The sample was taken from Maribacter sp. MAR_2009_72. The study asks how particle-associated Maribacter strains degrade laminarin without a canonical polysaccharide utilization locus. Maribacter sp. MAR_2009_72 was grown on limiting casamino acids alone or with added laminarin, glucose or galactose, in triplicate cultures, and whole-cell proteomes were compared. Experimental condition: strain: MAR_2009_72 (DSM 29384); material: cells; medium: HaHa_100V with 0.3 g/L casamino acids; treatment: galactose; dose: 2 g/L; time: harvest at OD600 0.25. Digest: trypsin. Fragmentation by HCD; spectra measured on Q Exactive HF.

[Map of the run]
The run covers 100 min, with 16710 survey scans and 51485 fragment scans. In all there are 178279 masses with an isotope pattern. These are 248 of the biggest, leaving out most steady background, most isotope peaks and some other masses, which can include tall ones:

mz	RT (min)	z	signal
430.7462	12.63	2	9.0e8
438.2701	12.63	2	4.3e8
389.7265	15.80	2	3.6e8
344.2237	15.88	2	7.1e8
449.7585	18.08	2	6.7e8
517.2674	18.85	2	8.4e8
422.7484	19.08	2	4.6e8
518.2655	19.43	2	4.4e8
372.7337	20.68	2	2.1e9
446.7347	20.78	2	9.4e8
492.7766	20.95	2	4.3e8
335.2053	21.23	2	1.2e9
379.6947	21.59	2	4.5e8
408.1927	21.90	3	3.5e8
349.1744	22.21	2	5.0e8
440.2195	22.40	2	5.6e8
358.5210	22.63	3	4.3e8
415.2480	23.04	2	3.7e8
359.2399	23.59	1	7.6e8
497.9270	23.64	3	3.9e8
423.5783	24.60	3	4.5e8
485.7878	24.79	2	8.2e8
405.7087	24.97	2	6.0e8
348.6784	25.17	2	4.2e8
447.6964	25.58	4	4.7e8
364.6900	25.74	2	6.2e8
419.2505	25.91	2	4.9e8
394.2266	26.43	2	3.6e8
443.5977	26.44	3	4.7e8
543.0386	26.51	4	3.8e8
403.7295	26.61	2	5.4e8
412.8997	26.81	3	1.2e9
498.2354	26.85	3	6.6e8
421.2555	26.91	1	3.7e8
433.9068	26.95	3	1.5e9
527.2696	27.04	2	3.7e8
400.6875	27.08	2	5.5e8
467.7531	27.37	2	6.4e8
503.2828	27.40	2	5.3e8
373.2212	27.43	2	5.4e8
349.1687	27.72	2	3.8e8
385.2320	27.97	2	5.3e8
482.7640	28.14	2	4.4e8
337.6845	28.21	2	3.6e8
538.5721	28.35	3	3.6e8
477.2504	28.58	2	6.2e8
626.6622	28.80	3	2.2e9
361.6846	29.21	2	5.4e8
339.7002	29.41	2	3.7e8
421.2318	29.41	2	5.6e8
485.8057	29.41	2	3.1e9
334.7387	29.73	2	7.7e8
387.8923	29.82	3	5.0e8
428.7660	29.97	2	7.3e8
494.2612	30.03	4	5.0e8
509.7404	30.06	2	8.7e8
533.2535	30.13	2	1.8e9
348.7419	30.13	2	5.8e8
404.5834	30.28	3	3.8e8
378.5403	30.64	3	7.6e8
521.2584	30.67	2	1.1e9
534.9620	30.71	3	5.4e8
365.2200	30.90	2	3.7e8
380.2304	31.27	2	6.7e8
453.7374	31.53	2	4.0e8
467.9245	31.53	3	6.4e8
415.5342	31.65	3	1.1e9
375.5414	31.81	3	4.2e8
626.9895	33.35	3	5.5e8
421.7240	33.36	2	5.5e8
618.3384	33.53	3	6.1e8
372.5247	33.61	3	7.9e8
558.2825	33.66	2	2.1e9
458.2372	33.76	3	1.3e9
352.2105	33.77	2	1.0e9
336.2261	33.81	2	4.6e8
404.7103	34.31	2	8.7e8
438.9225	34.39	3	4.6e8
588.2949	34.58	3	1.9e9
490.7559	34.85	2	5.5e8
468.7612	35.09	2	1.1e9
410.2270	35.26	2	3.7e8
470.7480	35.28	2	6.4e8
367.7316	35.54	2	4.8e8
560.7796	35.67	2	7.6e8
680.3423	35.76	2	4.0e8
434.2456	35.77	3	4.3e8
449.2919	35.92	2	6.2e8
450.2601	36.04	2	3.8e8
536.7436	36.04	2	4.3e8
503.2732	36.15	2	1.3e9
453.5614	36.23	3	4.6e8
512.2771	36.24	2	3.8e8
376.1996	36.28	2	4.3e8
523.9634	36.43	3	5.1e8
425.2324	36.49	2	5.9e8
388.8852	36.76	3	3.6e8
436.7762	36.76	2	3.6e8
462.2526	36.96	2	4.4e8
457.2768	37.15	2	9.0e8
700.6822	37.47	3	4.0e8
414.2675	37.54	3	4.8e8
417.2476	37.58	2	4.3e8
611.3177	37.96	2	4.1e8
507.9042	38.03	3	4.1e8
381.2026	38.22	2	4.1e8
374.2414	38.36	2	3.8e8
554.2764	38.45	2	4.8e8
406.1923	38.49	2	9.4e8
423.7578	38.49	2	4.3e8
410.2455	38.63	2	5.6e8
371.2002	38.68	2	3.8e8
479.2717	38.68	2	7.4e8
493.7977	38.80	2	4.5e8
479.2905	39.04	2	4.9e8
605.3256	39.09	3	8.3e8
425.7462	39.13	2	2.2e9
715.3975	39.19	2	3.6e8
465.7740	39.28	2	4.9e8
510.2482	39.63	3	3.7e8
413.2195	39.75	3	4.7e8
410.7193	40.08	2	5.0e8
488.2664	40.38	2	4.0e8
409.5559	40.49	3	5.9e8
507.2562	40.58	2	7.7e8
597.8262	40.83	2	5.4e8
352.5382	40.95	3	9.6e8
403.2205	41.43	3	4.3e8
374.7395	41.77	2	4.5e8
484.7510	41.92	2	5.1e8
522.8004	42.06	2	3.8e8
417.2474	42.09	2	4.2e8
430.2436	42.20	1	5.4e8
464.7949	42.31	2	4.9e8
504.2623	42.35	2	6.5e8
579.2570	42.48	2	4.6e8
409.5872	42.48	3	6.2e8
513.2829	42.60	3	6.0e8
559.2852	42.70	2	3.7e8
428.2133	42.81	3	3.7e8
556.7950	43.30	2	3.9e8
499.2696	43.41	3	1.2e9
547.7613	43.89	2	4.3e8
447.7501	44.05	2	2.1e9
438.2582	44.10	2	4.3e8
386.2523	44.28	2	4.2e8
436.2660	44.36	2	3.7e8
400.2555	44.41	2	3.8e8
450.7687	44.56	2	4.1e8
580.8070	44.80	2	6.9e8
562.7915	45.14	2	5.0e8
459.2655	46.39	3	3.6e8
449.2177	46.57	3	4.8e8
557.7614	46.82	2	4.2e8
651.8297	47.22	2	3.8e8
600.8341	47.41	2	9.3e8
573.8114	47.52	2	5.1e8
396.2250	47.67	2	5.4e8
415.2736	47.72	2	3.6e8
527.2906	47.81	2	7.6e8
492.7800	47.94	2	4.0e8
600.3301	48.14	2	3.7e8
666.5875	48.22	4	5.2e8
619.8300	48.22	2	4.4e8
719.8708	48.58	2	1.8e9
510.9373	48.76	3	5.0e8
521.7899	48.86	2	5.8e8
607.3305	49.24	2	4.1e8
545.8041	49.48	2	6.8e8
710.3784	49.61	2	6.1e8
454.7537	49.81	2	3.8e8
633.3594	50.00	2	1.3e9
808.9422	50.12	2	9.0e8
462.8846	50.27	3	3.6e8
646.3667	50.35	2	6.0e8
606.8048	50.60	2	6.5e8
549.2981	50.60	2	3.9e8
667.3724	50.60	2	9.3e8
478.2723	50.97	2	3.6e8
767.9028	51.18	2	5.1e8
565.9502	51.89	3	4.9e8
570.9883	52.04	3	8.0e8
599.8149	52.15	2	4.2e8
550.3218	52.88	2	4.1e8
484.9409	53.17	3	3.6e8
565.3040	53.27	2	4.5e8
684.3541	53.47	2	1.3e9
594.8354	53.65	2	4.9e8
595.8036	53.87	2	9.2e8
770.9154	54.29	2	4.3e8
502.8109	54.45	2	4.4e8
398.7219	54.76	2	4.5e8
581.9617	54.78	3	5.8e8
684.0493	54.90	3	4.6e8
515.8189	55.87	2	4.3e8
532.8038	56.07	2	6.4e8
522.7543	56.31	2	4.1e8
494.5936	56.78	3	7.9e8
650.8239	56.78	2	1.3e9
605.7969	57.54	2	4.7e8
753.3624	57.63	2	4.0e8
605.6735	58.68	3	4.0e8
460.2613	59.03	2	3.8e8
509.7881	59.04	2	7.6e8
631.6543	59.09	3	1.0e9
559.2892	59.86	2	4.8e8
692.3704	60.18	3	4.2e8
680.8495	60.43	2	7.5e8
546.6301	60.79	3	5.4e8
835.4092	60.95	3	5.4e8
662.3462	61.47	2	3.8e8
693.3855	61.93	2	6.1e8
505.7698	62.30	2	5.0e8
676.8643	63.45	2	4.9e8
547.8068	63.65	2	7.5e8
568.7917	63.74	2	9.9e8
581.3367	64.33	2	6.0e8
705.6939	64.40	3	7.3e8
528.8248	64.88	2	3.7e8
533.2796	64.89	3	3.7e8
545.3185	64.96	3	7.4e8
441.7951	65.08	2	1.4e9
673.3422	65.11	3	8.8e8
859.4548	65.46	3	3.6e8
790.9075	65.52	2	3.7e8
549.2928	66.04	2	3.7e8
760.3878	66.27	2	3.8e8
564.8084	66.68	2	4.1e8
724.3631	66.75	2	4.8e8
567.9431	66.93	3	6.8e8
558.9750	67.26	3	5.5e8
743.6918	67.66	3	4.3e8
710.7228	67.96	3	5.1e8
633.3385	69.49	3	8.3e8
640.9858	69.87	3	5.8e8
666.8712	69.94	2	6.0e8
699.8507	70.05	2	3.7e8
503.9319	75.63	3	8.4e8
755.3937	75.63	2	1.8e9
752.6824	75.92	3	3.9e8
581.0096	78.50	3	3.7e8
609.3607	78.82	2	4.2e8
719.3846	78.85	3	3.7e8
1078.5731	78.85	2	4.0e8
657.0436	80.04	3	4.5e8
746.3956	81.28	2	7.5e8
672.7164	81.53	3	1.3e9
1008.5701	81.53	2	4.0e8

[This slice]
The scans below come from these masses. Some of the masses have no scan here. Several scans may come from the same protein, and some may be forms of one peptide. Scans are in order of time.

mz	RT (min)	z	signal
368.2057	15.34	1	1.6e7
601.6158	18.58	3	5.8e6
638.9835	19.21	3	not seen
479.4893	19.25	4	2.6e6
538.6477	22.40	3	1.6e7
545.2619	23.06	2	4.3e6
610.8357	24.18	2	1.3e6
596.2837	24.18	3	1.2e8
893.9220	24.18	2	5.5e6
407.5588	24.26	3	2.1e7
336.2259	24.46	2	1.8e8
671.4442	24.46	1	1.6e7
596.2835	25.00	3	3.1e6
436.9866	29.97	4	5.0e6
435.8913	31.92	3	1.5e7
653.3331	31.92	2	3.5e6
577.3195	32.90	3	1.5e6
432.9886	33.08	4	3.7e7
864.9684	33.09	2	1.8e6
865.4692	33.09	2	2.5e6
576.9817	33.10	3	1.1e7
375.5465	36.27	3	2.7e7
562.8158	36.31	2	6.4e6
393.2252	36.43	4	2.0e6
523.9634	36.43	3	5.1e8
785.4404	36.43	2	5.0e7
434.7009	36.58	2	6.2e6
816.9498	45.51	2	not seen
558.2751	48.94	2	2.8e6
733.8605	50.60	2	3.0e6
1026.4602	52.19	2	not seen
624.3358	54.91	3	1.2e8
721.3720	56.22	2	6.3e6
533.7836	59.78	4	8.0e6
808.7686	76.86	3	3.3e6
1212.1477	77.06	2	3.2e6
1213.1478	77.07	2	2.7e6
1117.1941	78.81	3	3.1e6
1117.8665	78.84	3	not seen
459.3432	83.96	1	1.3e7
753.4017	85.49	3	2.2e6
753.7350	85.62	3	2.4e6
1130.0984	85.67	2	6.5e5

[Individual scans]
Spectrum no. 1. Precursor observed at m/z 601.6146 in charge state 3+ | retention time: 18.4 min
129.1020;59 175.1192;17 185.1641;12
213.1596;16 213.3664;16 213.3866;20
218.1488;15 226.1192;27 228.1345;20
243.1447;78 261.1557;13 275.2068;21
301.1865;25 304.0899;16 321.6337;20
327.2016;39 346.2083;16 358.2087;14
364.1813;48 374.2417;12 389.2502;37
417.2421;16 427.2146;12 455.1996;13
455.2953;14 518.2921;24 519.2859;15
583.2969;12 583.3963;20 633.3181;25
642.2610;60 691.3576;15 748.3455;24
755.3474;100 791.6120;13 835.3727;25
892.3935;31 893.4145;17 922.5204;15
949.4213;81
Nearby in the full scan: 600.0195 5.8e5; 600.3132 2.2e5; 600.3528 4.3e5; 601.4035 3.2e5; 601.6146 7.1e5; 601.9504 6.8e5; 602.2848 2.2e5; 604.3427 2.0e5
Assigned peaks:
mz,ion
129.1020,y1-H2O+
185.1641,int. IV-CO
213.1596,int. IV
218.1488,y2+
321.6337,b7++
327.2016,int. IVGG
346.2083,y3+
417.2421,y4+
518.2921,y5+
633.3181,y6+
642.2610,b7+
748.3455,y7+
755.3474,b8+
835.3727,y8+
892.3935,y9+
893.4145,b10-H2O+
949.4213,y10+
Possible peptides:
#1 TM(+15.99)GHAGAIVGGSDDTAQAK	very strong, 99%
Protein: Succinate--CoA ligase [ADP-forming] subunit alpha (sucD, A0A1H4RTW8, Maribacter dokdonensis)

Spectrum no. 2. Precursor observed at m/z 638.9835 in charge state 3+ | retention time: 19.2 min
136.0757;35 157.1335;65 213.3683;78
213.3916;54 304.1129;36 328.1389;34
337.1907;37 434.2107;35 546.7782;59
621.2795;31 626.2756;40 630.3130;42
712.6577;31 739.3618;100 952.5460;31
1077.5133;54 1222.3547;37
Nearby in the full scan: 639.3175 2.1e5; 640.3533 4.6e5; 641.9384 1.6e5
Assigned peaks:
mz,ion
626.2756,b7+
739.3618,b8+
1077.5133,y11+
Possible peptides:
#1 TMGHAGAIVGGSDDTAQAKK	weak, 60%
Protein: Succinate--CoA ligase [ADP-forming] subunit alpha (sucD, A0A1H4RTW8, Maribacter dokdonensis), if the peptide is right

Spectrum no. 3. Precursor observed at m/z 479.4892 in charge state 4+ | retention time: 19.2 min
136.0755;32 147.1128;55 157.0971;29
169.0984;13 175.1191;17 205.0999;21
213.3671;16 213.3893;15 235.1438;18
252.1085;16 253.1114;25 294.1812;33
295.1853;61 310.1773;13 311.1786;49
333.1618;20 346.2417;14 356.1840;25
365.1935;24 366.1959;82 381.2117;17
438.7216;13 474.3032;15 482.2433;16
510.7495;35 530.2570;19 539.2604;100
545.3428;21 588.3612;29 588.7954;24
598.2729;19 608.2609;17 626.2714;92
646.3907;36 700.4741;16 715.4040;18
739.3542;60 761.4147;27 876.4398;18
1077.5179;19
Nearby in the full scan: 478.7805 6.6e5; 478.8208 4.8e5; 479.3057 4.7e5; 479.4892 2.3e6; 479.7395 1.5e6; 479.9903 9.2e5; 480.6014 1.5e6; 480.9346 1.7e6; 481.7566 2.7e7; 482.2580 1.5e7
Assigned peaks:
mz,ion
147.1128,y1+
157.0971,int. VG
205.0999,a2+
346.2417,y3+
381.2117,y7++
438.7216,y8++
474.3032,y4+
482.2433,y9++
510.7495,y10++
530.2570,y11-H2O++
539.2604,y11++
545.3428,y5+
588.7954,y12++
598.2729,a7+
608.2609,b7-H2O+
626.2714,b7+
646.3907,y6+
739.3542,b8+
761.4147,y7+
876.4398,y8+
1077.5179,y11+
Possible peptides:
#1 TMGHAGAIVGGSDDTAQAKK	very strong, 99%
Protein: Succinate--CoA ligase [ADP-forming] subunit alpha (sucD, A0A1H4RTW8, Maribacter dokdonensis)

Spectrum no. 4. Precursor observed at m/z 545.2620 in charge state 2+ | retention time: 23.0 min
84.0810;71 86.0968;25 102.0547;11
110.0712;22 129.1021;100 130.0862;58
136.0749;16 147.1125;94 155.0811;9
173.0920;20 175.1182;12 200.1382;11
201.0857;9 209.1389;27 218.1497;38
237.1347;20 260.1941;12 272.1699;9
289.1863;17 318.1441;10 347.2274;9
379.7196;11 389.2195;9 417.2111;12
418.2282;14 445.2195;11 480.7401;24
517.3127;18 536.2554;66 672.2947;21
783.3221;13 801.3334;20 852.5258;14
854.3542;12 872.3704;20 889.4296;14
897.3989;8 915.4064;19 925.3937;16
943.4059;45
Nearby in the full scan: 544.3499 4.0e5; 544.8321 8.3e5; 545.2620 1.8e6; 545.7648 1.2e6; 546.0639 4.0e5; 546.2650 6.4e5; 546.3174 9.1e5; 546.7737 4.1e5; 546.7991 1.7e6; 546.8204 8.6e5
Assigned peaks:
mz,ion
84.0810,Imm-K-NH3
102.0547,a1+
129.1021,y1-H2O+
130.0862,y1-NH3+
147.1125,y1+
173.0920,a2+
200.1382,y2-H2O+
201.0857,b2+
218.1497,y2+
289.1863,y3+
418.2282,y4+
445.2195,y8++
480.7401,y9++
536.2554,p-H2O++
672.2947,b6+
783.3221,b7-H2O+
801.3334,b7+
854.3542,b8-H2O+
872.3704,b8+
889.4296,y8+
925.3937,b9-H2O+
943.4059,b9+
Possible peptides:
#1 EAAERDEAAK	very strong, 99%

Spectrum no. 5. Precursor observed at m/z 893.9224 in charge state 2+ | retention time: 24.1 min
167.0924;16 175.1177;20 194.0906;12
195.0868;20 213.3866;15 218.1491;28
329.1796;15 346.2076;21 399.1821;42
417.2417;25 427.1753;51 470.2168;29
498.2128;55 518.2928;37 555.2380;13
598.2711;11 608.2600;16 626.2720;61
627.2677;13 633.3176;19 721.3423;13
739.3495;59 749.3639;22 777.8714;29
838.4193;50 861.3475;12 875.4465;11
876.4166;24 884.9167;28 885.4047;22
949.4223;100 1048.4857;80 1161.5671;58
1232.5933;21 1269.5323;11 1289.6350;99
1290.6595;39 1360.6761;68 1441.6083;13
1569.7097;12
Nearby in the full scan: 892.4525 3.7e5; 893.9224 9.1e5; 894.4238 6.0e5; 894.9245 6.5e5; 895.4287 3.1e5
Against scan 1, this peptide measures about 15.99 Da lighter. Shared peaks include scan 1's y2+, y3+, y4+, y5+, y6+ and y10+. Shifted by that mass: that scan's b7+ to 626.2720, b8+ to 739.3495.
Assigned peaks:
mz,ion
167.0924,int. GH-CO
195.0868,int. GH
218.1491,y2+
329.1796,y3-NH3+
346.2076,y3+
399.1821,a4+
417.2417,y4+
427.1753,b4+
470.2168,a5+
498.2128,b5+
518.2928,y5+
555.2380,b6+
598.2711,a7+
608.2600,b7-H2O+
626.2720,b7+
633.3176,y6+
721.3423,b8-H2O+
739.3495,b8+
749.3639,y16++
777.8714,y17++
838.4193,b9+
884.9167,p-H2O++
885.4047,p-NH3++
949.4223,y10+
1048.4857,y11+
1161.5671,y12+
1232.5933,y13+
1269.5323,b14+
1289.6350,y14+
1360.6761,y15+
1569.7097,b17+
Possible peptides:
#1 TMGHAGAIVGGSDDTAQAK	very strong, 99%
Protein: Succinate--CoA ligase [ADP-forming] subunit alpha (sucD, A0A1H4RTW8, Maribacter dokdonensis)

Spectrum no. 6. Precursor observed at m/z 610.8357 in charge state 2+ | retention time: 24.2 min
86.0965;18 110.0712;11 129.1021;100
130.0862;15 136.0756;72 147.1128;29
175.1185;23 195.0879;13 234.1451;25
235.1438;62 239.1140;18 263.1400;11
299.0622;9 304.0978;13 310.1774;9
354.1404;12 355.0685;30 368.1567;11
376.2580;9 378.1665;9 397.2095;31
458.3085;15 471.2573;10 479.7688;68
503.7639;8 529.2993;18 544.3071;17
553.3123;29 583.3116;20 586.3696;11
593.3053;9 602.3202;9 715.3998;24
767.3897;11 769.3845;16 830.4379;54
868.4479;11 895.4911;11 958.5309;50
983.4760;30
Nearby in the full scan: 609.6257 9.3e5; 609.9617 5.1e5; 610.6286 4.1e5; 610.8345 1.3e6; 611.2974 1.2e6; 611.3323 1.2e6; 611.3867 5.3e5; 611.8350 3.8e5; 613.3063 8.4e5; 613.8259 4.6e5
Assigned peaks:
mz,ion
86.0965,Imm-L/I
136.0756,Imm-Y
175.1185,y1+
235.1438,a2+
263.1400,b2+
458.3085,y4+
471.2573,y8-NH3++
479.7688,y8++
529.2993,y9++
586.3696,y5+
602.3202,p-NH3++
715.3998,y6+
830.4379,y7+
958.5309,y8+
Possible peptides:
#1 YVKDEQGIIR	very strong, 99%
Probably mixed in: THDVSISGSYR, charge 2, m/z 611.30; its peaks: b2+ 239.1140, b3+ 354.1404, y7+ 769.3845, y8+ 868.4479, y9+ 983.4760

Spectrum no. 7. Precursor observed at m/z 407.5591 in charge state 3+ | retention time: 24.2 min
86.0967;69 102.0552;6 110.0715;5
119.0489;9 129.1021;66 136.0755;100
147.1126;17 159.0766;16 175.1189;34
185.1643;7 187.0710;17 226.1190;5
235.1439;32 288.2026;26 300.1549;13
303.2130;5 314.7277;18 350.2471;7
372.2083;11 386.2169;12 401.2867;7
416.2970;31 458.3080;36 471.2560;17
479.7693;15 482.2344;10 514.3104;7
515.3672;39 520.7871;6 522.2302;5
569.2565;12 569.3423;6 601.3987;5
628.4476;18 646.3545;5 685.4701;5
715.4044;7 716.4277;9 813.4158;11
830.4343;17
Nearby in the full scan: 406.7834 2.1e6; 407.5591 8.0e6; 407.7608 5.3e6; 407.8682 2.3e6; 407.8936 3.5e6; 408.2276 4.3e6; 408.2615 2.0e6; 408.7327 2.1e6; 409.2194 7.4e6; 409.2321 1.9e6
The same neutral mass as scan 6, at another charge and at about the same time. Recurring here: scan 6's y1+, y4+, y6+, y7+ and y8++.
Assigned peaks:
mz,ion
86.0967,Imm-L/I
102.0552,Imm-E
136.0755,Imm-Y
175.1189,y1+
235.1439,a2+
288.2026,y2+
401.2867,y3+
458.3080,y4+
471.2560,y8-NH3++
479.7693,y8++
520.7871,y9-NH3++
569.3423,y5-NH3+
715.4044,y6+
813.4158,y7-NH3+
830.4343,y7+
Possible peptides:
#1 YVKDEQGIIR	very strong, 99%

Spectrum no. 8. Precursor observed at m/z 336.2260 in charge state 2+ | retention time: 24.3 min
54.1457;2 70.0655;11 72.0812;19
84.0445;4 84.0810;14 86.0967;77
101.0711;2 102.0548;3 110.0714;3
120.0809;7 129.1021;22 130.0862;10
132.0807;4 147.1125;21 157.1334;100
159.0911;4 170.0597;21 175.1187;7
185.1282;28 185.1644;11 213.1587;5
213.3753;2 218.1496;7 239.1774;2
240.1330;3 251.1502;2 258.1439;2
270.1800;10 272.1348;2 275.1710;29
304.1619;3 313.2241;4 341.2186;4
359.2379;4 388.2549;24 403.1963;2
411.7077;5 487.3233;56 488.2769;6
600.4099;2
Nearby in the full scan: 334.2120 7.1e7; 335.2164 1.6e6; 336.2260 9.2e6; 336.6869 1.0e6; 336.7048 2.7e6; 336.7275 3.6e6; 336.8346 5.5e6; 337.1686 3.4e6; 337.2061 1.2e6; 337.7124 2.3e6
Assigned peaks:
mz,ion
72.0812,Imm-V
84.0810,Imm-K-NH3
86.0967,Imm-L/I
129.1021,y1-H2O+
130.0862,y1-NH3+
147.1125,y1+
157.1334,a2+
185.1282,b2+
185.1644,int. IV-CO
213.1587,int. IV
218.1496,y2+
258.1439,y3-NH3+
270.1800,int. VLG
275.1710,y3+
341.2186,int. VLGA
388.2549,y4+
487.3233,y5+
600.4099,y6+
Possible peptides:
#1 AIVLGAK	very strong, 98%

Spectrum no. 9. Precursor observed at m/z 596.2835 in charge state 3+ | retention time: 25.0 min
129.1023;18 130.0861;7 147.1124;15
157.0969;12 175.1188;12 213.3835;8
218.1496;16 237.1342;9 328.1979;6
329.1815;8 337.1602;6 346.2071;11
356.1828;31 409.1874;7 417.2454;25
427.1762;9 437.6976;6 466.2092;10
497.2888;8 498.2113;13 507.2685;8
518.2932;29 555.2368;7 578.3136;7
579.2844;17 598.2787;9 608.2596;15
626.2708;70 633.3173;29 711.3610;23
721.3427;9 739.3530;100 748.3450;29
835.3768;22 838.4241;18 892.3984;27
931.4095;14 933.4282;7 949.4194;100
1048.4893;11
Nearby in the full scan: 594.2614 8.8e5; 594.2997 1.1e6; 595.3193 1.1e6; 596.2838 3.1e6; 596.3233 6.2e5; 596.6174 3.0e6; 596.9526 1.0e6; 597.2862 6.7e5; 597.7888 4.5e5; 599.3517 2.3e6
Same neutral mass as scan 5, at another charge. The peaks in common include scan 5's b9+, y2+, y3+, y4+, y5+, y6+, y10+ and y11+.
Assigned peaks:
mz,ion
129.1023,y1-H2O+
130.0861,y1-NH3+
147.1124,y1+
157.0969,int. VG
218.1496,y2+
328.1979,y3-H2O+
329.1815,y3-NH3+
337.1602,int. HAGA
346.2071,y3+
409.1874,y8-H2O++
417.2454,y4+
427.1762,b4+
437.6976,y9-H2O++
466.2092,y10-H2O++
498.2113,b5+
518.2932,y5+
555.2368,b6+
598.2787,a7+
608.2596,b7-H2O+
626.2708,b7+
633.3173,y6+
711.3610,a8+
721.3427,b8-H2O+
739.3530,b8+
748.3450,y7+
835.3768,y8+
838.4241,b9+
892.3984,y9+
931.4095,y10-H2O+
949.4194,y10+
1048.4893,y11+
Possible peptides:
#1 TMGHAGAIVGGSDDTAQAK	very strong, 99%
Protein: Succinate--CoA ligase [ADP-forming] subunit alpha (sucD, A0A1H4RTW8, Maribacter dokdonensis)

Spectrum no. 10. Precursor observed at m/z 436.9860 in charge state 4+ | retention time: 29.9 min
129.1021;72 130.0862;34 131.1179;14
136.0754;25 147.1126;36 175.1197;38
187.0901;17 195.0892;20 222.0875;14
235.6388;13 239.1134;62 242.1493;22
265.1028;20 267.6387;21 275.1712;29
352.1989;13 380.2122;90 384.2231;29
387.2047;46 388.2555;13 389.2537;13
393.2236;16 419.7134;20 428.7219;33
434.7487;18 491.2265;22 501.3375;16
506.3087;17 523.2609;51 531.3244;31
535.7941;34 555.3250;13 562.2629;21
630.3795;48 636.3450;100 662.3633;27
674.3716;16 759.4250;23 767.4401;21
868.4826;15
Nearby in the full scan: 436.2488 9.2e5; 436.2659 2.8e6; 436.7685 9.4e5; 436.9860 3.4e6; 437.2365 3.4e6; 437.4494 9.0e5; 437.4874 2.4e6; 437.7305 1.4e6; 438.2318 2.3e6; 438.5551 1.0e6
Assigned peaks:
mz,ion
129.1021,y1-H2O+
130.0862,y1-NH3+
147.1126,y1+
242.1493,int. LGA
275.1712,y3+
384.2231,y7++
388.2555,y4+
434.7487,y8++
491.2265,b4+
501.3375,y5+
535.7941,y10++
562.2629,b5+
630.3795,y6+
767.4401,y7+
868.4826,y8+
Possible peptides:
#1 M(+15.99)KNTALTTTHELLGAK	very strong, 99%

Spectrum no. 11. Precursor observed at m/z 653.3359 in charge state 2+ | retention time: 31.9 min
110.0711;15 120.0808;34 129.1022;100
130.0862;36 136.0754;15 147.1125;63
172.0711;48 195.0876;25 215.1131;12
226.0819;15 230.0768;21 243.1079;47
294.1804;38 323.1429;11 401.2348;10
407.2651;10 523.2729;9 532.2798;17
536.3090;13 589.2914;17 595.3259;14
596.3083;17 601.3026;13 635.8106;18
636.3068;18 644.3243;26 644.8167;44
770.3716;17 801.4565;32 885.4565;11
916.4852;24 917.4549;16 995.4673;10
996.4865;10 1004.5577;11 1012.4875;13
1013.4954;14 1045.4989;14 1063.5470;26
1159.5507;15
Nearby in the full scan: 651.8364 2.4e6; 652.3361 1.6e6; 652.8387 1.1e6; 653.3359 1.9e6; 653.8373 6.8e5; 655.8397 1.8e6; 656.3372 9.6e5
Assigned peaks:
mz,ion
110.0711,Imm-H
120.0808,Imm-F
129.1022,y1-H2O+
130.0862,y1-NH3+
147.1125,y1+
172.0711,b2+
215.1131,a3+
226.0819,b3-NH3+
243.1079,b3+
294.1804,y2+
401.2348,y6++
407.2651,y3+
523.2729,y8-H2O++
532.2798,y8++
536.3090,y4+
596.3083,y10++
644.3243,p-H2O++
644.8167,p-NH3++
801.4565,y6+
916.4852,y7+
995.4673,b9-NH3+
1012.4875,b9+
1013.4954,b9+ 13C
1063.5470,y8+
1159.5507,b10+
Possible peptides:
#1 NGAFDHKELFK	very strong, 99%

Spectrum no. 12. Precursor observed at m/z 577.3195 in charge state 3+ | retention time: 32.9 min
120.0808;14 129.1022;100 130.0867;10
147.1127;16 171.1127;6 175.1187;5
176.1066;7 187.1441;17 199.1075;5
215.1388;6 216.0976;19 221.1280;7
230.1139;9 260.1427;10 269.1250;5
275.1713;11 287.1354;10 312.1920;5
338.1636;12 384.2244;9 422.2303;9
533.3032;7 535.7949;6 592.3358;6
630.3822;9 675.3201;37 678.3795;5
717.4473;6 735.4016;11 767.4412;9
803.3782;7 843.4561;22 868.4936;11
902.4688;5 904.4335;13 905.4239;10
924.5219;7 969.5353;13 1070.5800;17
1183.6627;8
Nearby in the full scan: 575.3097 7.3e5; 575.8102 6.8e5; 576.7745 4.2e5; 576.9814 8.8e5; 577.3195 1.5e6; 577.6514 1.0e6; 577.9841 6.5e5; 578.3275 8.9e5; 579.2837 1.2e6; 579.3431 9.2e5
Assigned peaks:
mz,ion
129.1022,y1-H2O+
130.0867,y1-NH3+
147.1127,y1+
260.1427,b2+
269.1250,int. NTA-H2O
275.1713,y3+
287.1354,int. NTA
384.2244,y7++
533.3032,y15+++
535.7949,y10++
592.3358,y11++
630.3822,y6+
678.3795,y13++
735.4016,y14++
767.4412,y7+
868.4936,y8+
969.5353,y9+
1070.5800,y10+
1183.6627,y11+
Possible peptides:
#1 MKNTALTTTHELLGAK via the M+1 peak	very strong, 99%

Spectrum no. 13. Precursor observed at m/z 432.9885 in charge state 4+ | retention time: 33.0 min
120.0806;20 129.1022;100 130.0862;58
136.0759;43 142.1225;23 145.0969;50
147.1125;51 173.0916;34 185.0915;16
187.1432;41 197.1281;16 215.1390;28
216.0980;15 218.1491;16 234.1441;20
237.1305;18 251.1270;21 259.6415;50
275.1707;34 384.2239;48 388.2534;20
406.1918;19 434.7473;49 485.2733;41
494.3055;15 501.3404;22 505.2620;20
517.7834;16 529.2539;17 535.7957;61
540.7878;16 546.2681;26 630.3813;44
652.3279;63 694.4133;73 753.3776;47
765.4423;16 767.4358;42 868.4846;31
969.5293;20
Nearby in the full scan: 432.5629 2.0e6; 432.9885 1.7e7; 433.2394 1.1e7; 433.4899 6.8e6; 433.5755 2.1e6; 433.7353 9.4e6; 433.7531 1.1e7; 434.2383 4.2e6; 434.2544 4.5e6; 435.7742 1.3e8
Compared with scan 10, the neutral mass is about 15.99 Da lighter. Recurring here: scan 10's y4+, y5+, y6+, y7+, y7++, y8+, y8++ and y10++. Moved by the same mass: that scan's b5+ to 546.2681.
Assigned peaks:
mz,ion
129.1022,y1-H2O+
130.0862,y1-NH3+
145.0969,int. TA-CO
147.1125,y1+
173.0916,int. TA
187.1432,int. LT-CO
197.1281,int. LT-H2O
215.1390,int. LT
216.0980,int. NT
218.1491,y2+
275.1707,y3+
384.2239,y7++
388.2534,y4+
434.7473,y8++
485.2733,y9++
501.3404,y5+
535.7957,y10++
546.2681,b5+
630.3813,y6+
767.4358,y7+
868.4846,y8+
969.5293,y9+
Possible peptides:
#1 MKNTALTTTHELLGAK	very strong, 99%

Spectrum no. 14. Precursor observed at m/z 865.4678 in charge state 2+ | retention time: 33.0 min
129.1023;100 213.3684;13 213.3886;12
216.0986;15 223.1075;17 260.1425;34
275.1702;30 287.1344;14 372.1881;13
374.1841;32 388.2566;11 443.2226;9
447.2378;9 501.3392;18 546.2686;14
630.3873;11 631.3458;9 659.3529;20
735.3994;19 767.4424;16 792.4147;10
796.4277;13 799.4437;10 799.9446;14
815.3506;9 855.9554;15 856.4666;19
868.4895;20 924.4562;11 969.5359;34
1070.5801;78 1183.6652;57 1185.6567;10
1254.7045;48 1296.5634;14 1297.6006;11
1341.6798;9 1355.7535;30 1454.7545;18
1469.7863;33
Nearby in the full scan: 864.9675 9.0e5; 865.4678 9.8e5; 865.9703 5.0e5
Assigned peaks:
mz,ion
129.1023,y1-H2O+
216.0986,int. NT
260.1425,b2+
275.1702,y3+
287.1344,int. NTA
374.1841,b3+
388.2566,y4+
501.3392,y5+
546.2686,b5+
630.3873,y6+
659.3529,b6+
735.3994,y14++
767.4424,y7+
799.4437,y15++
799.9446,y15++ 13C
855.9554,p-H2O++
868.4895,y8+
969.5359,y9+
1070.5801,y10+
1183.6652,y11+
1254.7045,y12+
1341.6798,b12+
1355.7535,y13+
1454.7545,b13+
1469.7863,y14+
Possible peptides:
#1 MKNTALTTTHELLGAK via the M+1 peak	very strong, 99%

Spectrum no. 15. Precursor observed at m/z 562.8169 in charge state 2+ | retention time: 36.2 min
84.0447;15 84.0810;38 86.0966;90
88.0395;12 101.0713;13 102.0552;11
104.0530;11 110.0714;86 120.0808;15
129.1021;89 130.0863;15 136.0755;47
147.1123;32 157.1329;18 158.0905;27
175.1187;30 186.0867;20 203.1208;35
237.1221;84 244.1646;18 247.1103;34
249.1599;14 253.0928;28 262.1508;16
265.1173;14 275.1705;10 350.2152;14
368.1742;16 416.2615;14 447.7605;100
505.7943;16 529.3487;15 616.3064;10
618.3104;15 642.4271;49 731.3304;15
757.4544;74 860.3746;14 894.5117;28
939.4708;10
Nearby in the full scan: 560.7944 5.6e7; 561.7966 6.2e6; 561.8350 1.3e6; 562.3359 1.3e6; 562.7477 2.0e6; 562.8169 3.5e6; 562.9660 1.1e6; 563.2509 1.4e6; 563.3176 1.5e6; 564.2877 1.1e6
Assigned peaks:
mz,ion
84.0447,Imm-Q-NH3
86.0966,Imm-L/I
88.0395,Imm-D
101.0713,Imm-Q
104.0530,Imm-M
110.0714,Imm-H
158.0905,y1-NH3+
175.1187,y1+
203.1208,a2+
253.0928,int. HD
368.1742,b3+
416.2615,y3+
447.7605,y7++
529.3487,y4+
642.4271,y5+
757.4544,y6+
894.5117,y7+
Possible peptides:
#1 MVHDLILQR	very strong, 99%

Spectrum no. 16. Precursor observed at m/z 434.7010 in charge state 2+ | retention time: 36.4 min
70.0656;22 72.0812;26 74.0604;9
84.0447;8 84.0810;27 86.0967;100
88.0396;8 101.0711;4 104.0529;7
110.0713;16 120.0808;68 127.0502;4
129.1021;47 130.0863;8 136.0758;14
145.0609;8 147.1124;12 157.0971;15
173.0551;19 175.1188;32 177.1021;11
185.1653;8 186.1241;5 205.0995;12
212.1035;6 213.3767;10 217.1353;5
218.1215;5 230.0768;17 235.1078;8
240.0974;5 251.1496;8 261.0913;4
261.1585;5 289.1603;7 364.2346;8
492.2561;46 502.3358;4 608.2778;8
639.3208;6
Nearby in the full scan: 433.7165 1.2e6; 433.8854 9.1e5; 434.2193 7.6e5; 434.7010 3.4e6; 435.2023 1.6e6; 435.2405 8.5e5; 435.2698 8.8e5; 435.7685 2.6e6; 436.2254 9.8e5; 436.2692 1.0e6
Assigned peaks:
mz,ion
70.0656,Imm-P
88.0396,a1+
120.0808,Imm-F
136.0758,Imm-Y
145.0609,a2+
173.0551,b2+
175.1188,y1+
230.0768,b3+
492.2561,y4+
639.3208,y5+
Possible peptides:
#1 DGGFGPYR	moderate, 65%

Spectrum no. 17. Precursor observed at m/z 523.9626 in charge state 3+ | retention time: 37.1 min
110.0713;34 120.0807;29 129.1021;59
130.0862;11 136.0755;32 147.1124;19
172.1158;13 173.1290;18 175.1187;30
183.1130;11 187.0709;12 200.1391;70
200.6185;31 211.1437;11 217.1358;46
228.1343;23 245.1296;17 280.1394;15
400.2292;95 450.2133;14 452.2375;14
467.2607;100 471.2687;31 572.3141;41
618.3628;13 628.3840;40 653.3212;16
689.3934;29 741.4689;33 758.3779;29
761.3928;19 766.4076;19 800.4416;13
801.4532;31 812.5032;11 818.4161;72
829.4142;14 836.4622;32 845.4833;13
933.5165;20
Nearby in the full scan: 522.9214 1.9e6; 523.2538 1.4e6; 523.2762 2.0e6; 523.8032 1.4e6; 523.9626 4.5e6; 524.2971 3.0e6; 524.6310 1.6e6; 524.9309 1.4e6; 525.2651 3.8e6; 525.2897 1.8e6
Assigned peaks:
mz,ion
120.0807,Imm-F
175.1187,y1+
200.6185,y4++
400.2292,y4+
471.2687,y5+
572.3141,y6+
628.3840,b6+
741.4689,b7+
758.3779,y8+
812.5032,b8+
829.4142,y9+
Possible peptides:
#1 KPVVGFIAGETAPAGR	strong, 90%
Protein: Succinate--CoA ligase [ADP-forming] subunit alpha (sucD, A0A1H4RTW8, Maribacter dokdonensis)

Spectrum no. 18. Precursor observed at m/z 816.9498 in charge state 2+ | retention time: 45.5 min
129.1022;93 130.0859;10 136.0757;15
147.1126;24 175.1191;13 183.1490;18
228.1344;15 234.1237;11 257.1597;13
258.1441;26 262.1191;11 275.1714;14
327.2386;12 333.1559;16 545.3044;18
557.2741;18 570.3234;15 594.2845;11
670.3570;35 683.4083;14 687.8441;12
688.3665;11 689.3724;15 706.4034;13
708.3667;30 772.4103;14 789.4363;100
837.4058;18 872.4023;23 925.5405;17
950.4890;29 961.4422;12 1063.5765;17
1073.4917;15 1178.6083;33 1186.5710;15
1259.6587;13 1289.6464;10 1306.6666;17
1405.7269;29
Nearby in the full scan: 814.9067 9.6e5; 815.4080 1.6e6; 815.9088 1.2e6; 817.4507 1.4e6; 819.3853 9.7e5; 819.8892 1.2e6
Assigned peaks:
mz,ion
129.1022,y1-H2O+
130.0859,y1-NH3+
136.0757,Imm-Y
147.1126,y1+
228.1344,int. VQ
257.1597,y2-H2O+
258.1441,y2-NH3+
275.1714,y2+
327.2386,b3+
545.3044,y5+
570.3234,b5+
683.4083,b6+
708.3667,y6+
837.4058,y7+
925.5405,b8+
950.4890,y8+
1063.5765,y9+
1178.6083,y10+
1259.6587,b11+
1289.6464,y11-NH3+
1306.6666,y11+
1405.7269,y12+
Possible peptides:
#1 KVVQDILEYGNVQK	very strong, 99%

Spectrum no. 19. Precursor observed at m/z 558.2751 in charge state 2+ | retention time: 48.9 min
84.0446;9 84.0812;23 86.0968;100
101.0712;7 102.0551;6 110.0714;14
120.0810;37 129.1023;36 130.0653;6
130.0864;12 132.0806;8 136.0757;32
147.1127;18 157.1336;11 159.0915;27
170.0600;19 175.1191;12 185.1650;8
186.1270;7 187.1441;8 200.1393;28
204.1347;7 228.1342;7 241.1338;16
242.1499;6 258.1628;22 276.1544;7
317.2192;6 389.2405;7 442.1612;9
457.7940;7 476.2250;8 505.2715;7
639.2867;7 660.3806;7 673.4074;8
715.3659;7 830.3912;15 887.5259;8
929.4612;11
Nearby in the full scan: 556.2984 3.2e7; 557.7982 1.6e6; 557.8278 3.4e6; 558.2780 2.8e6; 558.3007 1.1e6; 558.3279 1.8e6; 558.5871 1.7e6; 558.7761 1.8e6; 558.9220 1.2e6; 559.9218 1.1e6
Assigned peaks:
mz,ion
84.0446,Imm-E-H2O
84.0812,Imm-K-NH3
86.0968,Imm-L/I
102.0551,Imm-E
129.1023,y1-H2O+
130.0864,y1-NH3+
136.0757,Imm-Y
147.1127,y1+
159.0915,Imm-W
258.1628,a2+
276.1544,y2+
389.2405,y3+
442.1612,int. DYY
715.3659,y5+
830.3912,y6+
929.4612,y7+
Possible peptides:
#1 WVDYYIEK	very strong, 99%

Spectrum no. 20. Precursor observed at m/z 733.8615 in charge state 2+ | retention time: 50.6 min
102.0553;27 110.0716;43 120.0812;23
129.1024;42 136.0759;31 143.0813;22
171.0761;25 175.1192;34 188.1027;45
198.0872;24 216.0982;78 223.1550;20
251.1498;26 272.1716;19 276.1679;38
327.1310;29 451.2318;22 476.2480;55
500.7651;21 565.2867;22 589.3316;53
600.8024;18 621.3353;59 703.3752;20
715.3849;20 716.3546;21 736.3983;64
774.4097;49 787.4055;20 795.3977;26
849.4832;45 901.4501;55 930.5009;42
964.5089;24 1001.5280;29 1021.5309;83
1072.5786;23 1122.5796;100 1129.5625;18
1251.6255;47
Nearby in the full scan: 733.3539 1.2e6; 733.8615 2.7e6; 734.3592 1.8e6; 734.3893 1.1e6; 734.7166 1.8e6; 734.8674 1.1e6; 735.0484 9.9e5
Assigned peaks:
mz,ion
102.0553,Imm-E
120.0812,Imm-F
175.1192,y1+
188.1027,a2+
198.0872,b2-H2O+
216.0982,b2+
276.1679,y2+
327.1310,b3-H2O+
476.2480,y4+
589.3316,y5+
736.3983,y6+
849.4832,y7+
964.5089,y8+
1021.5309,y9+
1122.5796,y10+
1251.6255,y11+
Possible peptides:
#1 NTETGDLFIAETR	very strong, 99%

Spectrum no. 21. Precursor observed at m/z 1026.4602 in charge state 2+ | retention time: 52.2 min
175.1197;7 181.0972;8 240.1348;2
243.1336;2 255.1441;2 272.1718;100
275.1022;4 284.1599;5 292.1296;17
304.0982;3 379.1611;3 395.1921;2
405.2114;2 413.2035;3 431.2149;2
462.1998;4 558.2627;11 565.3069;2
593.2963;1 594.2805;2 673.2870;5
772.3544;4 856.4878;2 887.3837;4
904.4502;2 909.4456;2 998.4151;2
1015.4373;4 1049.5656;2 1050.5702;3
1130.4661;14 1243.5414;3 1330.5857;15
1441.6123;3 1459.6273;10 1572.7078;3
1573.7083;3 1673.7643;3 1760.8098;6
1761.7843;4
Assigned peaks:
mz,ion
175.1197,y1+
243.1336,int. LE
255.1441,y2-NH3+
272.1718,y2+
275.1022,b2-NH3+
292.1296,b2+
379.1611,b3+
431.2149,int. STLE
462.1998,b4-H2O+
558.2627,y6+
593.2963,b5+
673.2870,y7+
772.3544,y8+
887.3837,y9+
904.4502,b8-H2O+
998.4151,y10-NH3+
1015.4373,y10+
1130.4661,y11+
1243.5414,y12+
1330.5857,y13+
1441.6123,y14-H2O+
1459.6273,y14+
1572.7078,y15+
1573.7083,y15+ 13C
1673.7643,y16+
1760.8098,y17+
Possible peptides:
#1 YQSTLESIDQDVDGGGDPR	very strong, 99%

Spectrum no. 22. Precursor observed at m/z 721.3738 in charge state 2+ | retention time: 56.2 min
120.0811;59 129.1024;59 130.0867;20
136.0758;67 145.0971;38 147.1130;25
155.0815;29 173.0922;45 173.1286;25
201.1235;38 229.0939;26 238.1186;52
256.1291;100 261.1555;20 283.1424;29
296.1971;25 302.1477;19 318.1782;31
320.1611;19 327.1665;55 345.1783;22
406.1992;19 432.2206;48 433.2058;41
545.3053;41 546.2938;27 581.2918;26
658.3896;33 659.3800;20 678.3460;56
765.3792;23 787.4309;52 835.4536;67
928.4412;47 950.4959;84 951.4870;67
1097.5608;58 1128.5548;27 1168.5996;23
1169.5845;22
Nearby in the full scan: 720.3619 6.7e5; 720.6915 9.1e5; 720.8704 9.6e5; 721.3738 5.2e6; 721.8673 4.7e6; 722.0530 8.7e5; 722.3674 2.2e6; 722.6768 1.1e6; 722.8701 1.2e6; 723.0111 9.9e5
Assigned peaks:
mz,ion
120.0811,Imm-F
129.1024,y1-H2O+
130.0867,y1-NH3+
136.0758,Imm-Y
145.0971,a2+
147.1130,y1+
155.0815,b2-H2O+
173.0922,b2+
256.1291,b3-H2O+
261.1555,y2+
302.1477,int. TAF-H2O
318.1782,y3+
320.1611,int. TAF
327.1665,b4-H2O+
345.1783,b4+
406.1992,int. YEI
432.2206,y4+
545.3053,y5+
658.3896,y6+
787.4309,y7+
950.4959,y8+
1097.5608,y9+
1168.5996,y10+
Possible peptides:
#1 ATTAFYEIINGNK	strong, 90%

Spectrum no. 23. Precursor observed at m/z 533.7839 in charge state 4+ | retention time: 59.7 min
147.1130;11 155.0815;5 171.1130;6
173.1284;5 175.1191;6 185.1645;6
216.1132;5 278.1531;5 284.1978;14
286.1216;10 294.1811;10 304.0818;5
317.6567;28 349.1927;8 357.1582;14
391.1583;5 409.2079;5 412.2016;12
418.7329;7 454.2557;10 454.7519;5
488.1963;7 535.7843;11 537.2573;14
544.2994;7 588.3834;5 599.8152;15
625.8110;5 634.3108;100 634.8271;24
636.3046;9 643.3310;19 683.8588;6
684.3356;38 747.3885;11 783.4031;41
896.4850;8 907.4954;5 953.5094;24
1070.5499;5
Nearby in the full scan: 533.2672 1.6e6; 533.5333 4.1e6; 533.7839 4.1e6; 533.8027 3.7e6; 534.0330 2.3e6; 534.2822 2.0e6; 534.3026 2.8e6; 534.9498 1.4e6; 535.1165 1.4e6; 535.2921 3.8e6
Assigned peaks:
mz,ion
147.1130,y1+
155.0815,int. PG
171.1130,int. VA
278.1531,y2+
286.1216,int. PGM
317.6567,y6++
349.1927,y3+
357.1582,int. PGMA
418.7329,b8++
454.2557,b9++
488.1963,int. PGMAM
535.7843,b10++
537.2573,y5+
599.8152,b11++
634.3108,y6+
634.8271,b12-NH3++
643.3310,b12++
683.8588,b13-H2O++
747.3885,y7+
907.4954,b9+
1070.5499,b10+
Possible peptides:
#1 KTIADVAHAYQSVLPGMAMK via the M+1 peak	very strong, 99%

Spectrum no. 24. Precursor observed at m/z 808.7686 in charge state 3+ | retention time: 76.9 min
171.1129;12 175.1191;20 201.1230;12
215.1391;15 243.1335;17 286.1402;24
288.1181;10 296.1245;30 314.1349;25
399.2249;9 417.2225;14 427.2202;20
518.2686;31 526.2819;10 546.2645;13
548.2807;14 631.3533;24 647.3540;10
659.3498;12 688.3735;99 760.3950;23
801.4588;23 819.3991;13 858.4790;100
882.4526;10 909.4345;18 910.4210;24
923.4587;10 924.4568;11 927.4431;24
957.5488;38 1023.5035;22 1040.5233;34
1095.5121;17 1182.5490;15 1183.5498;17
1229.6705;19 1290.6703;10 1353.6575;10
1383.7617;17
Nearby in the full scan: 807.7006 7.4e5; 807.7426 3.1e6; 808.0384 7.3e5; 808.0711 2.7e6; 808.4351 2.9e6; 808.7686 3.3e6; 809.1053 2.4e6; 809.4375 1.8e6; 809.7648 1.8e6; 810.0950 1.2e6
Assigned peaks:
mz,ion
171.1129,int. GI
175.1191,y1+
215.1391,a2+
243.1335,b2+
296.1245,int. PSE-H2O
314.1349,int. PSE
399.2249,int. EIVG
417.2225,y3+
427.2202,int. LPSE
518.2686,y4+
631.3533,y5+
688.3735,y6+
801.4588,y7+
858.4790,y8+
909.4345,b8-H2O+
910.4210,b8-NH3+
927.4431,b8+
957.5488,y9+
1023.5035,b9-NH3+
1040.5233,b9+
1353.6575,b12+
1383.7617,y13+
Possible peptides:
#1 ELLDNENVLPSEIVGIGITNQR via the M+1 peak	very strong, 99%

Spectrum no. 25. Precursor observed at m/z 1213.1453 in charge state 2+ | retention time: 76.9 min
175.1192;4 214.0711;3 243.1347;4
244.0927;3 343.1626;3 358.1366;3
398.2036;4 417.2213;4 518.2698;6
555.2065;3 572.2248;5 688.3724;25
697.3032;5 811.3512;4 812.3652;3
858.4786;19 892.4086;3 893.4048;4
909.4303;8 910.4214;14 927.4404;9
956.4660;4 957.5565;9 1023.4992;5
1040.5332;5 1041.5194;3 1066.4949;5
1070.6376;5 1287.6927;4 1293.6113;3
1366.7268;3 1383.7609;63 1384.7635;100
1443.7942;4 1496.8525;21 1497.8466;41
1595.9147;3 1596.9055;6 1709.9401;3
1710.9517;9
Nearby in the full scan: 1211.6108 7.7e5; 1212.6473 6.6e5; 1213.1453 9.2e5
Assigned peaks:
mz,ion
175.1192,y1+
243.1347,b2+
244.0927,int. NE
343.1626,int. LDN
358.1366,int. NEN
417.2213,y3+
518.2698,y4+
688.3724,y6+
697.3032,b6-NH3+
811.3512,b7-NH3+
858.4786,y8+
909.4303,b8-H2O+
910.4214,b8-NH3+
927.4404,b8+
957.5565,y9+
1023.4992,b9-NH3+
1040.5332,b9+
1070.6376,y10+
1366.7268,y13-NH3+
1383.7609,y13+
1384.7635,y13+ 13C
1496.8525,y14+
1497.8466,y14+ 13C
1595.9147,y15+
1596.9055,y15+ 13C
1709.9401,y16+
1710.9517,y16+ 13C
Possible peptides:
#1 ELLDNENVLPSEIVGIGITNQR via the M+2 peak	very strong, 99%

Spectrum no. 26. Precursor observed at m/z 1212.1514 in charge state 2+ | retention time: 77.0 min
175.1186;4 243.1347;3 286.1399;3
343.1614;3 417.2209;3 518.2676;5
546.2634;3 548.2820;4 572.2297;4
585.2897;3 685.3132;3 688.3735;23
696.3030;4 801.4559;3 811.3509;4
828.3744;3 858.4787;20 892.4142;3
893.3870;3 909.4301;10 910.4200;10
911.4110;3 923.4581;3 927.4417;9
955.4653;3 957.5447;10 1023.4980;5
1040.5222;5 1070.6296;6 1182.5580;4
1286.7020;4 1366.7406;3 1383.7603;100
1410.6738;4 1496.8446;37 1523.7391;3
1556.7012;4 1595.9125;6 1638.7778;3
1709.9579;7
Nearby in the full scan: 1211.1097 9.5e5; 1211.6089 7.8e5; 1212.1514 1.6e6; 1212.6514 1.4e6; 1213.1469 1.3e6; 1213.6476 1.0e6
Assigned peaks:
mz,ion
175.1186,y1+
243.1347,b2+
343.1614,int. LDN
417.2209,y3+
518.2676,y4+
585.2897,b5+
688.3735,y6+
801.4559,y7+
811.3509,b7-NH3+
828.3744,b7+
858.4787,y8+
909.4301,b8-H2O+
910.4200,b8-NH3+
927.4417,b8+
957.5447,y9+
1023.4980,b9-NH3+
1040.5222,b9+
1070.6296,y10+
1286.7020,y12+
1366.7406,y13-NH3+
1383.7603,y13+
1496.8446,y14+
1595.9125,y15+
1709.9579,y16+
Possible peptides:
#1 ELLDNENVLPSEIVGIGITNQR	strong, 90%

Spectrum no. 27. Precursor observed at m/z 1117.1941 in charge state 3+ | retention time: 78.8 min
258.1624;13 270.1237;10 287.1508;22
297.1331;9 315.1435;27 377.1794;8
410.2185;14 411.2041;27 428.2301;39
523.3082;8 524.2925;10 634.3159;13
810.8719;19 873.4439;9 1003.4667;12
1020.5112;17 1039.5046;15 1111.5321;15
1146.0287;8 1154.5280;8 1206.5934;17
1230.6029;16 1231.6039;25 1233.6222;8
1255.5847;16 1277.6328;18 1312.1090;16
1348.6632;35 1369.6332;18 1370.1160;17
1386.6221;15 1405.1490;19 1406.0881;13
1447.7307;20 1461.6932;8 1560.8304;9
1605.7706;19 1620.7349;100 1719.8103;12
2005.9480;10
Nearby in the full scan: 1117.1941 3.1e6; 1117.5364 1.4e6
Assigned peaks:
mz,ion
287.1508,a2+
297.1331,b2-H2O+
315.1435,b2+
377.1794,y3+
410.2185,b3-H2O+
411.2041,b3-NH3+
428.2301,b3+
523.3082,b4-H2O+
524.2925,b4-NH3+
634.3159,y6+
810.8719,y14++
1003.4667,y18++
1039.5046,y9+
1111.5321,p-NH3+++
1146.0287,y21++
1154.5280,y10+
1255.5847,y11+
1312.1090,y24++
1369.6332,y25++
1386.6221,y12+
1405.1490,y26++
1461.6932,y27++
1620.7349,y14+
1719.8103,y15+
2005.9480,y18+
Possible peptides:
#1 QWLIAN(+0.98)GFQGLDGQTVPHMTDEYIASVSDR	very strong, 98%

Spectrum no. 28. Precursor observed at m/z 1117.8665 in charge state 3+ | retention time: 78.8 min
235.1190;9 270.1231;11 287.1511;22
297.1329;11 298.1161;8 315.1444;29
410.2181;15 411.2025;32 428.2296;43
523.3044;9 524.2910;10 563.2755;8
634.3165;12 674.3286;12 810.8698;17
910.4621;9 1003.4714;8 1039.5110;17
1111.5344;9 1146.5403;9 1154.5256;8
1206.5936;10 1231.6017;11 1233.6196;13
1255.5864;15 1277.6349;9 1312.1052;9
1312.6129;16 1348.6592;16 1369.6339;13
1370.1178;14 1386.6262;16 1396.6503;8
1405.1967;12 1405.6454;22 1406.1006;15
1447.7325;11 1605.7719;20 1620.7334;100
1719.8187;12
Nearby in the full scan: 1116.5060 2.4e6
Assigned peaks:
mz,ion
235.1190,int. PH
287.1511,a2+
297.1329,b2-H2O+
298.1161,b2-NH3+
315.1444,b2+
410.2181,b3-H2O+
411.2025,b3-NH3+
428.2296,b3+
523.3044,b4-H2O+
524.2910,b4-NH3+
563.2755,y5+
634.3165,y6+
810.8698,y14++
910.4621,y8+
1003.4714,y18++
1039.5110,y9+
1111.5344,p-NH3+++
1154.5256,y10+
1255.5864,y11+
1312.1052,y24++
1312.6129,y24++ 13C
1369.6339,y25++
1386.6262,y12+
1396.6503,y26-NH3++
1620.7334,y14+
1719.8187,y15+
Possible peptides:
#1 QWLIAN(+0.98)GFQGLDGQTVPHMTDEYIASVSDR via the M+2 peak	strong, 85%

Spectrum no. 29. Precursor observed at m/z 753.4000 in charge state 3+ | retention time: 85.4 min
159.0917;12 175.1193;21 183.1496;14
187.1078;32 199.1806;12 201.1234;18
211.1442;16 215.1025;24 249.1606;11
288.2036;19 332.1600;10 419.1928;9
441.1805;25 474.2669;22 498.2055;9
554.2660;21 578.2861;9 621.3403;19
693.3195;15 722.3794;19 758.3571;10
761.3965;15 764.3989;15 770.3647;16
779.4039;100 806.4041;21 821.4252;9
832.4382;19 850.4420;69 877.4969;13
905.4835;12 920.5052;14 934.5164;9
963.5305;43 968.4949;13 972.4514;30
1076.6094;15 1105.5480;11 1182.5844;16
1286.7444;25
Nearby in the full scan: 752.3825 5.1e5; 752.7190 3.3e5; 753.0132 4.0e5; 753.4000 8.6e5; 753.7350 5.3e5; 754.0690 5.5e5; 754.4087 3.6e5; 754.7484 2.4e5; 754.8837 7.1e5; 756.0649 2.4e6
Assigned peaks:
mz,ion
175.1193,y1+
183.1496,int. IP-CO
187.1078,a2+
211.1442,int. IP
215.1025,b2+
288.2036,y2+
419.1928,b4+
441.1805,int. PPMD
474.2669,y4+
554.2660,int. PPMDI
621.3403,y5+
722.3794,y6+
761.3965,y7-H2O+
779.4039,y7+
832.4382,y8-H2O+
850.4420,y8+
920.5052,y17++
963.5305,y9+
972.4514,b9+
1076.6094,y10+
1182.5844,b11+
1286.7444,y12+
Possible peptides:
#1 DVFGPPMDIPIILAGTFGELR	very strong, 99%

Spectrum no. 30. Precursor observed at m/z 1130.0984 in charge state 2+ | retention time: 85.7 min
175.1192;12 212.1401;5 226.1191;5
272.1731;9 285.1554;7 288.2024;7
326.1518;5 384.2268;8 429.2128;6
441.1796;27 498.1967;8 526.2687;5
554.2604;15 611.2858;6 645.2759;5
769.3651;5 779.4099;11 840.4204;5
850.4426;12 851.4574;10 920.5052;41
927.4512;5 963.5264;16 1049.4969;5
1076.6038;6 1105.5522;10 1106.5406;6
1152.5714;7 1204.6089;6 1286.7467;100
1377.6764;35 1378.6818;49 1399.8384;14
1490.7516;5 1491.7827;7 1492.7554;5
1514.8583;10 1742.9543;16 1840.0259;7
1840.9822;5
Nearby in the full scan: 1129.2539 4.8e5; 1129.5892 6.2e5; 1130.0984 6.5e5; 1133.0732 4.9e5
Assigned peaks:
mz,ion
175.1192,y1+
288.2024,y2+
326.1518,int. PPM
441.1796,int. PPMD
554.2604,int. PPMDI
779.4099,y7+
850.4426,y8+
920.5052,y17++
963.5264,y9+
1076.6038,y10+
1286.7467,y12+
1399.8384,y13+
1514.8583,y14+
1742.9543,y16+
Possible peptides:
#1 DVFGPPMDIPIILAGTFGELR via the M+1 peak	very strong, 99%

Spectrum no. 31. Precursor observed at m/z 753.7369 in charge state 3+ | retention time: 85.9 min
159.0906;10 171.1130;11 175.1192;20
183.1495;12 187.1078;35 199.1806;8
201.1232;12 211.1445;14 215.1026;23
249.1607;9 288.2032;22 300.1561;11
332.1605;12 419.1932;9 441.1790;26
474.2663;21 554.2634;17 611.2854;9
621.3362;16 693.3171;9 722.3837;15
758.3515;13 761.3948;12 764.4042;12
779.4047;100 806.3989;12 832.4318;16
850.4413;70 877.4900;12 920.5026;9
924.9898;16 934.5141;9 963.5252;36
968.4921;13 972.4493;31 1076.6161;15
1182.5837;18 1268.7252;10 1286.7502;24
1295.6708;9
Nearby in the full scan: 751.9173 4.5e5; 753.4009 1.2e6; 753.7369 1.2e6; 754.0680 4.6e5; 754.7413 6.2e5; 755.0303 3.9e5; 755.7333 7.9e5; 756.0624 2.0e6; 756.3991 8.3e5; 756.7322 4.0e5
Assigned peaks:
mz,ion
175.1192,y1+
183.1495,int. IP-CO
187.1078,a2+
211.1445,int. IP
215.1026,b2+
288.2032,y2+
300.1561,int. GEL
419.1932,b4+
441.1790,int. PPMD
474.2663,y4+
554.2634,int. PPMDI
621.3362,y5+
722.3837,y6+
761.3948,y7-H2O+
779.4047,y7+
832.4318,y8-H2O+
850.4413,y8+
920.5026,y17++
963.5252,y9+
972.4493,b9+
1076.6161,y10+
1182.5837,b11+
1268.7252,y12-H2O+
1286.7502,y12+
1295.6708,b12+
Possible peptides:
#1 DVFGPPMDIPIILAGTFGELR via the M+1 peak	very strong, 99%

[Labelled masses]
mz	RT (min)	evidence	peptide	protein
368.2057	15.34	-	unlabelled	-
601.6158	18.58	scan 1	TM(+15.99)GHAGAIVGGSDDTAQAK	sucD
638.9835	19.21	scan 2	TMGHAGAIVGGSDDTAQAKK (uncertain)	sucD, if the peptide is right
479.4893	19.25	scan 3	TMGHAGAIVGGSDDTAQAKK	sucD
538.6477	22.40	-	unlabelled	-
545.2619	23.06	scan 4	EAAERDEAAK	-
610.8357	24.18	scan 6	YVKDEQGIIR	-
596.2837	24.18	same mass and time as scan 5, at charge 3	TMGHAGAIVGGSDDTAQAK	sucD
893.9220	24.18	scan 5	TMGHAGAIVGGSDDTAQAK	sucD
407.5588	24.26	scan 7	YVKDEQGIIR	-
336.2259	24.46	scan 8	AIVLGAK	-
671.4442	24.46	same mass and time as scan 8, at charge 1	AIVLGAK	-
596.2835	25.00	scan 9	TMGHAGAIVGGSDDTAQAK	sucD
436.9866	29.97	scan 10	M(+15.99)KNTALTTTHELLGAK	-
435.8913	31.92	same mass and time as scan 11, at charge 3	NGAFDHKELFK	-
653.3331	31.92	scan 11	NGAFDHKELFK	-
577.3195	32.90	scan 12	MKNTALTTTHELLGAK via the M+1 peak	-
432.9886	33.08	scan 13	MKNTALTTTHELLGAK	-
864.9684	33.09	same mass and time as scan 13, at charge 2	MKNTALTTTHELLGAK	-
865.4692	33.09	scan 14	MKNTALTTTHELLGAK via the M+1 peak	-
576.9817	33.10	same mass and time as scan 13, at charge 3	MKNTALTTTHELLGAK	-
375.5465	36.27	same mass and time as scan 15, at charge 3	MVHDLILQR	-
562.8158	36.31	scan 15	MVHDLILQR	-
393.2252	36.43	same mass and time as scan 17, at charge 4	KPVVGFIAGETAPAGR	sucD
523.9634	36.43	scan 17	KPVVGFIAGETAPAGR	sucD
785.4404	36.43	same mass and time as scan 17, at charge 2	KPVVGFIAGETAPAGR	sucD
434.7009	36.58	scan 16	DGGFGPYR (uncertain)	-
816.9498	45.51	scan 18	KVVQDILEYGNVQK	-
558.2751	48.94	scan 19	WVDYYIEK	-
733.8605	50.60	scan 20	NTETGDLFIAETR	-
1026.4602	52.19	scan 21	YQSTLESIDQDVDGGGDPR	-
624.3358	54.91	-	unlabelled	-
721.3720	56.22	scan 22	ATTAFYEIINGNK	-
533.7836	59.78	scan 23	KTIADVAHAYQSVLPGMAMK via the M+1 peak	-
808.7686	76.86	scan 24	ELLDNENVLPSEIVGIGITNQR via the M+1 peak	-
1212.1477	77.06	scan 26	ELLDNENVLPSEIVGIGITNQR	-
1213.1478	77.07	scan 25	ELLDNENVLPSEIVGIGITNQR via the M+2 peak	-
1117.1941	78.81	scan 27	QWLIAN(+0.98)GFQGLDGQTVPHMTDEYIASVSDR	-
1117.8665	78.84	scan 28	QWLIAN(+0.98)GFQGLDGQTVPHMTDEYIASVSDR via the M+2 peak	-
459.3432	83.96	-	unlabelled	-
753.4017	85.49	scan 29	DVFGPPMDIPIILAGTFGELR	-
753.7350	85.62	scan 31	DVFGPPMDIPIILAGTFGELR via the M+1 peak	-
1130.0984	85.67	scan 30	DVFGPPMDIPIILAGTFGELR via the M+1 peak	-

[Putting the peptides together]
- Scans 1, 3, 5, 9 and 17: 3 peptides of Succinate--CoA ligase [ADP-forming] subunit alpha (sucD, A0A1H4RTW8, Maribacter dokdonensis). These scans cover residues 229-264 of its 290 residues. Scan 2 may belong here too.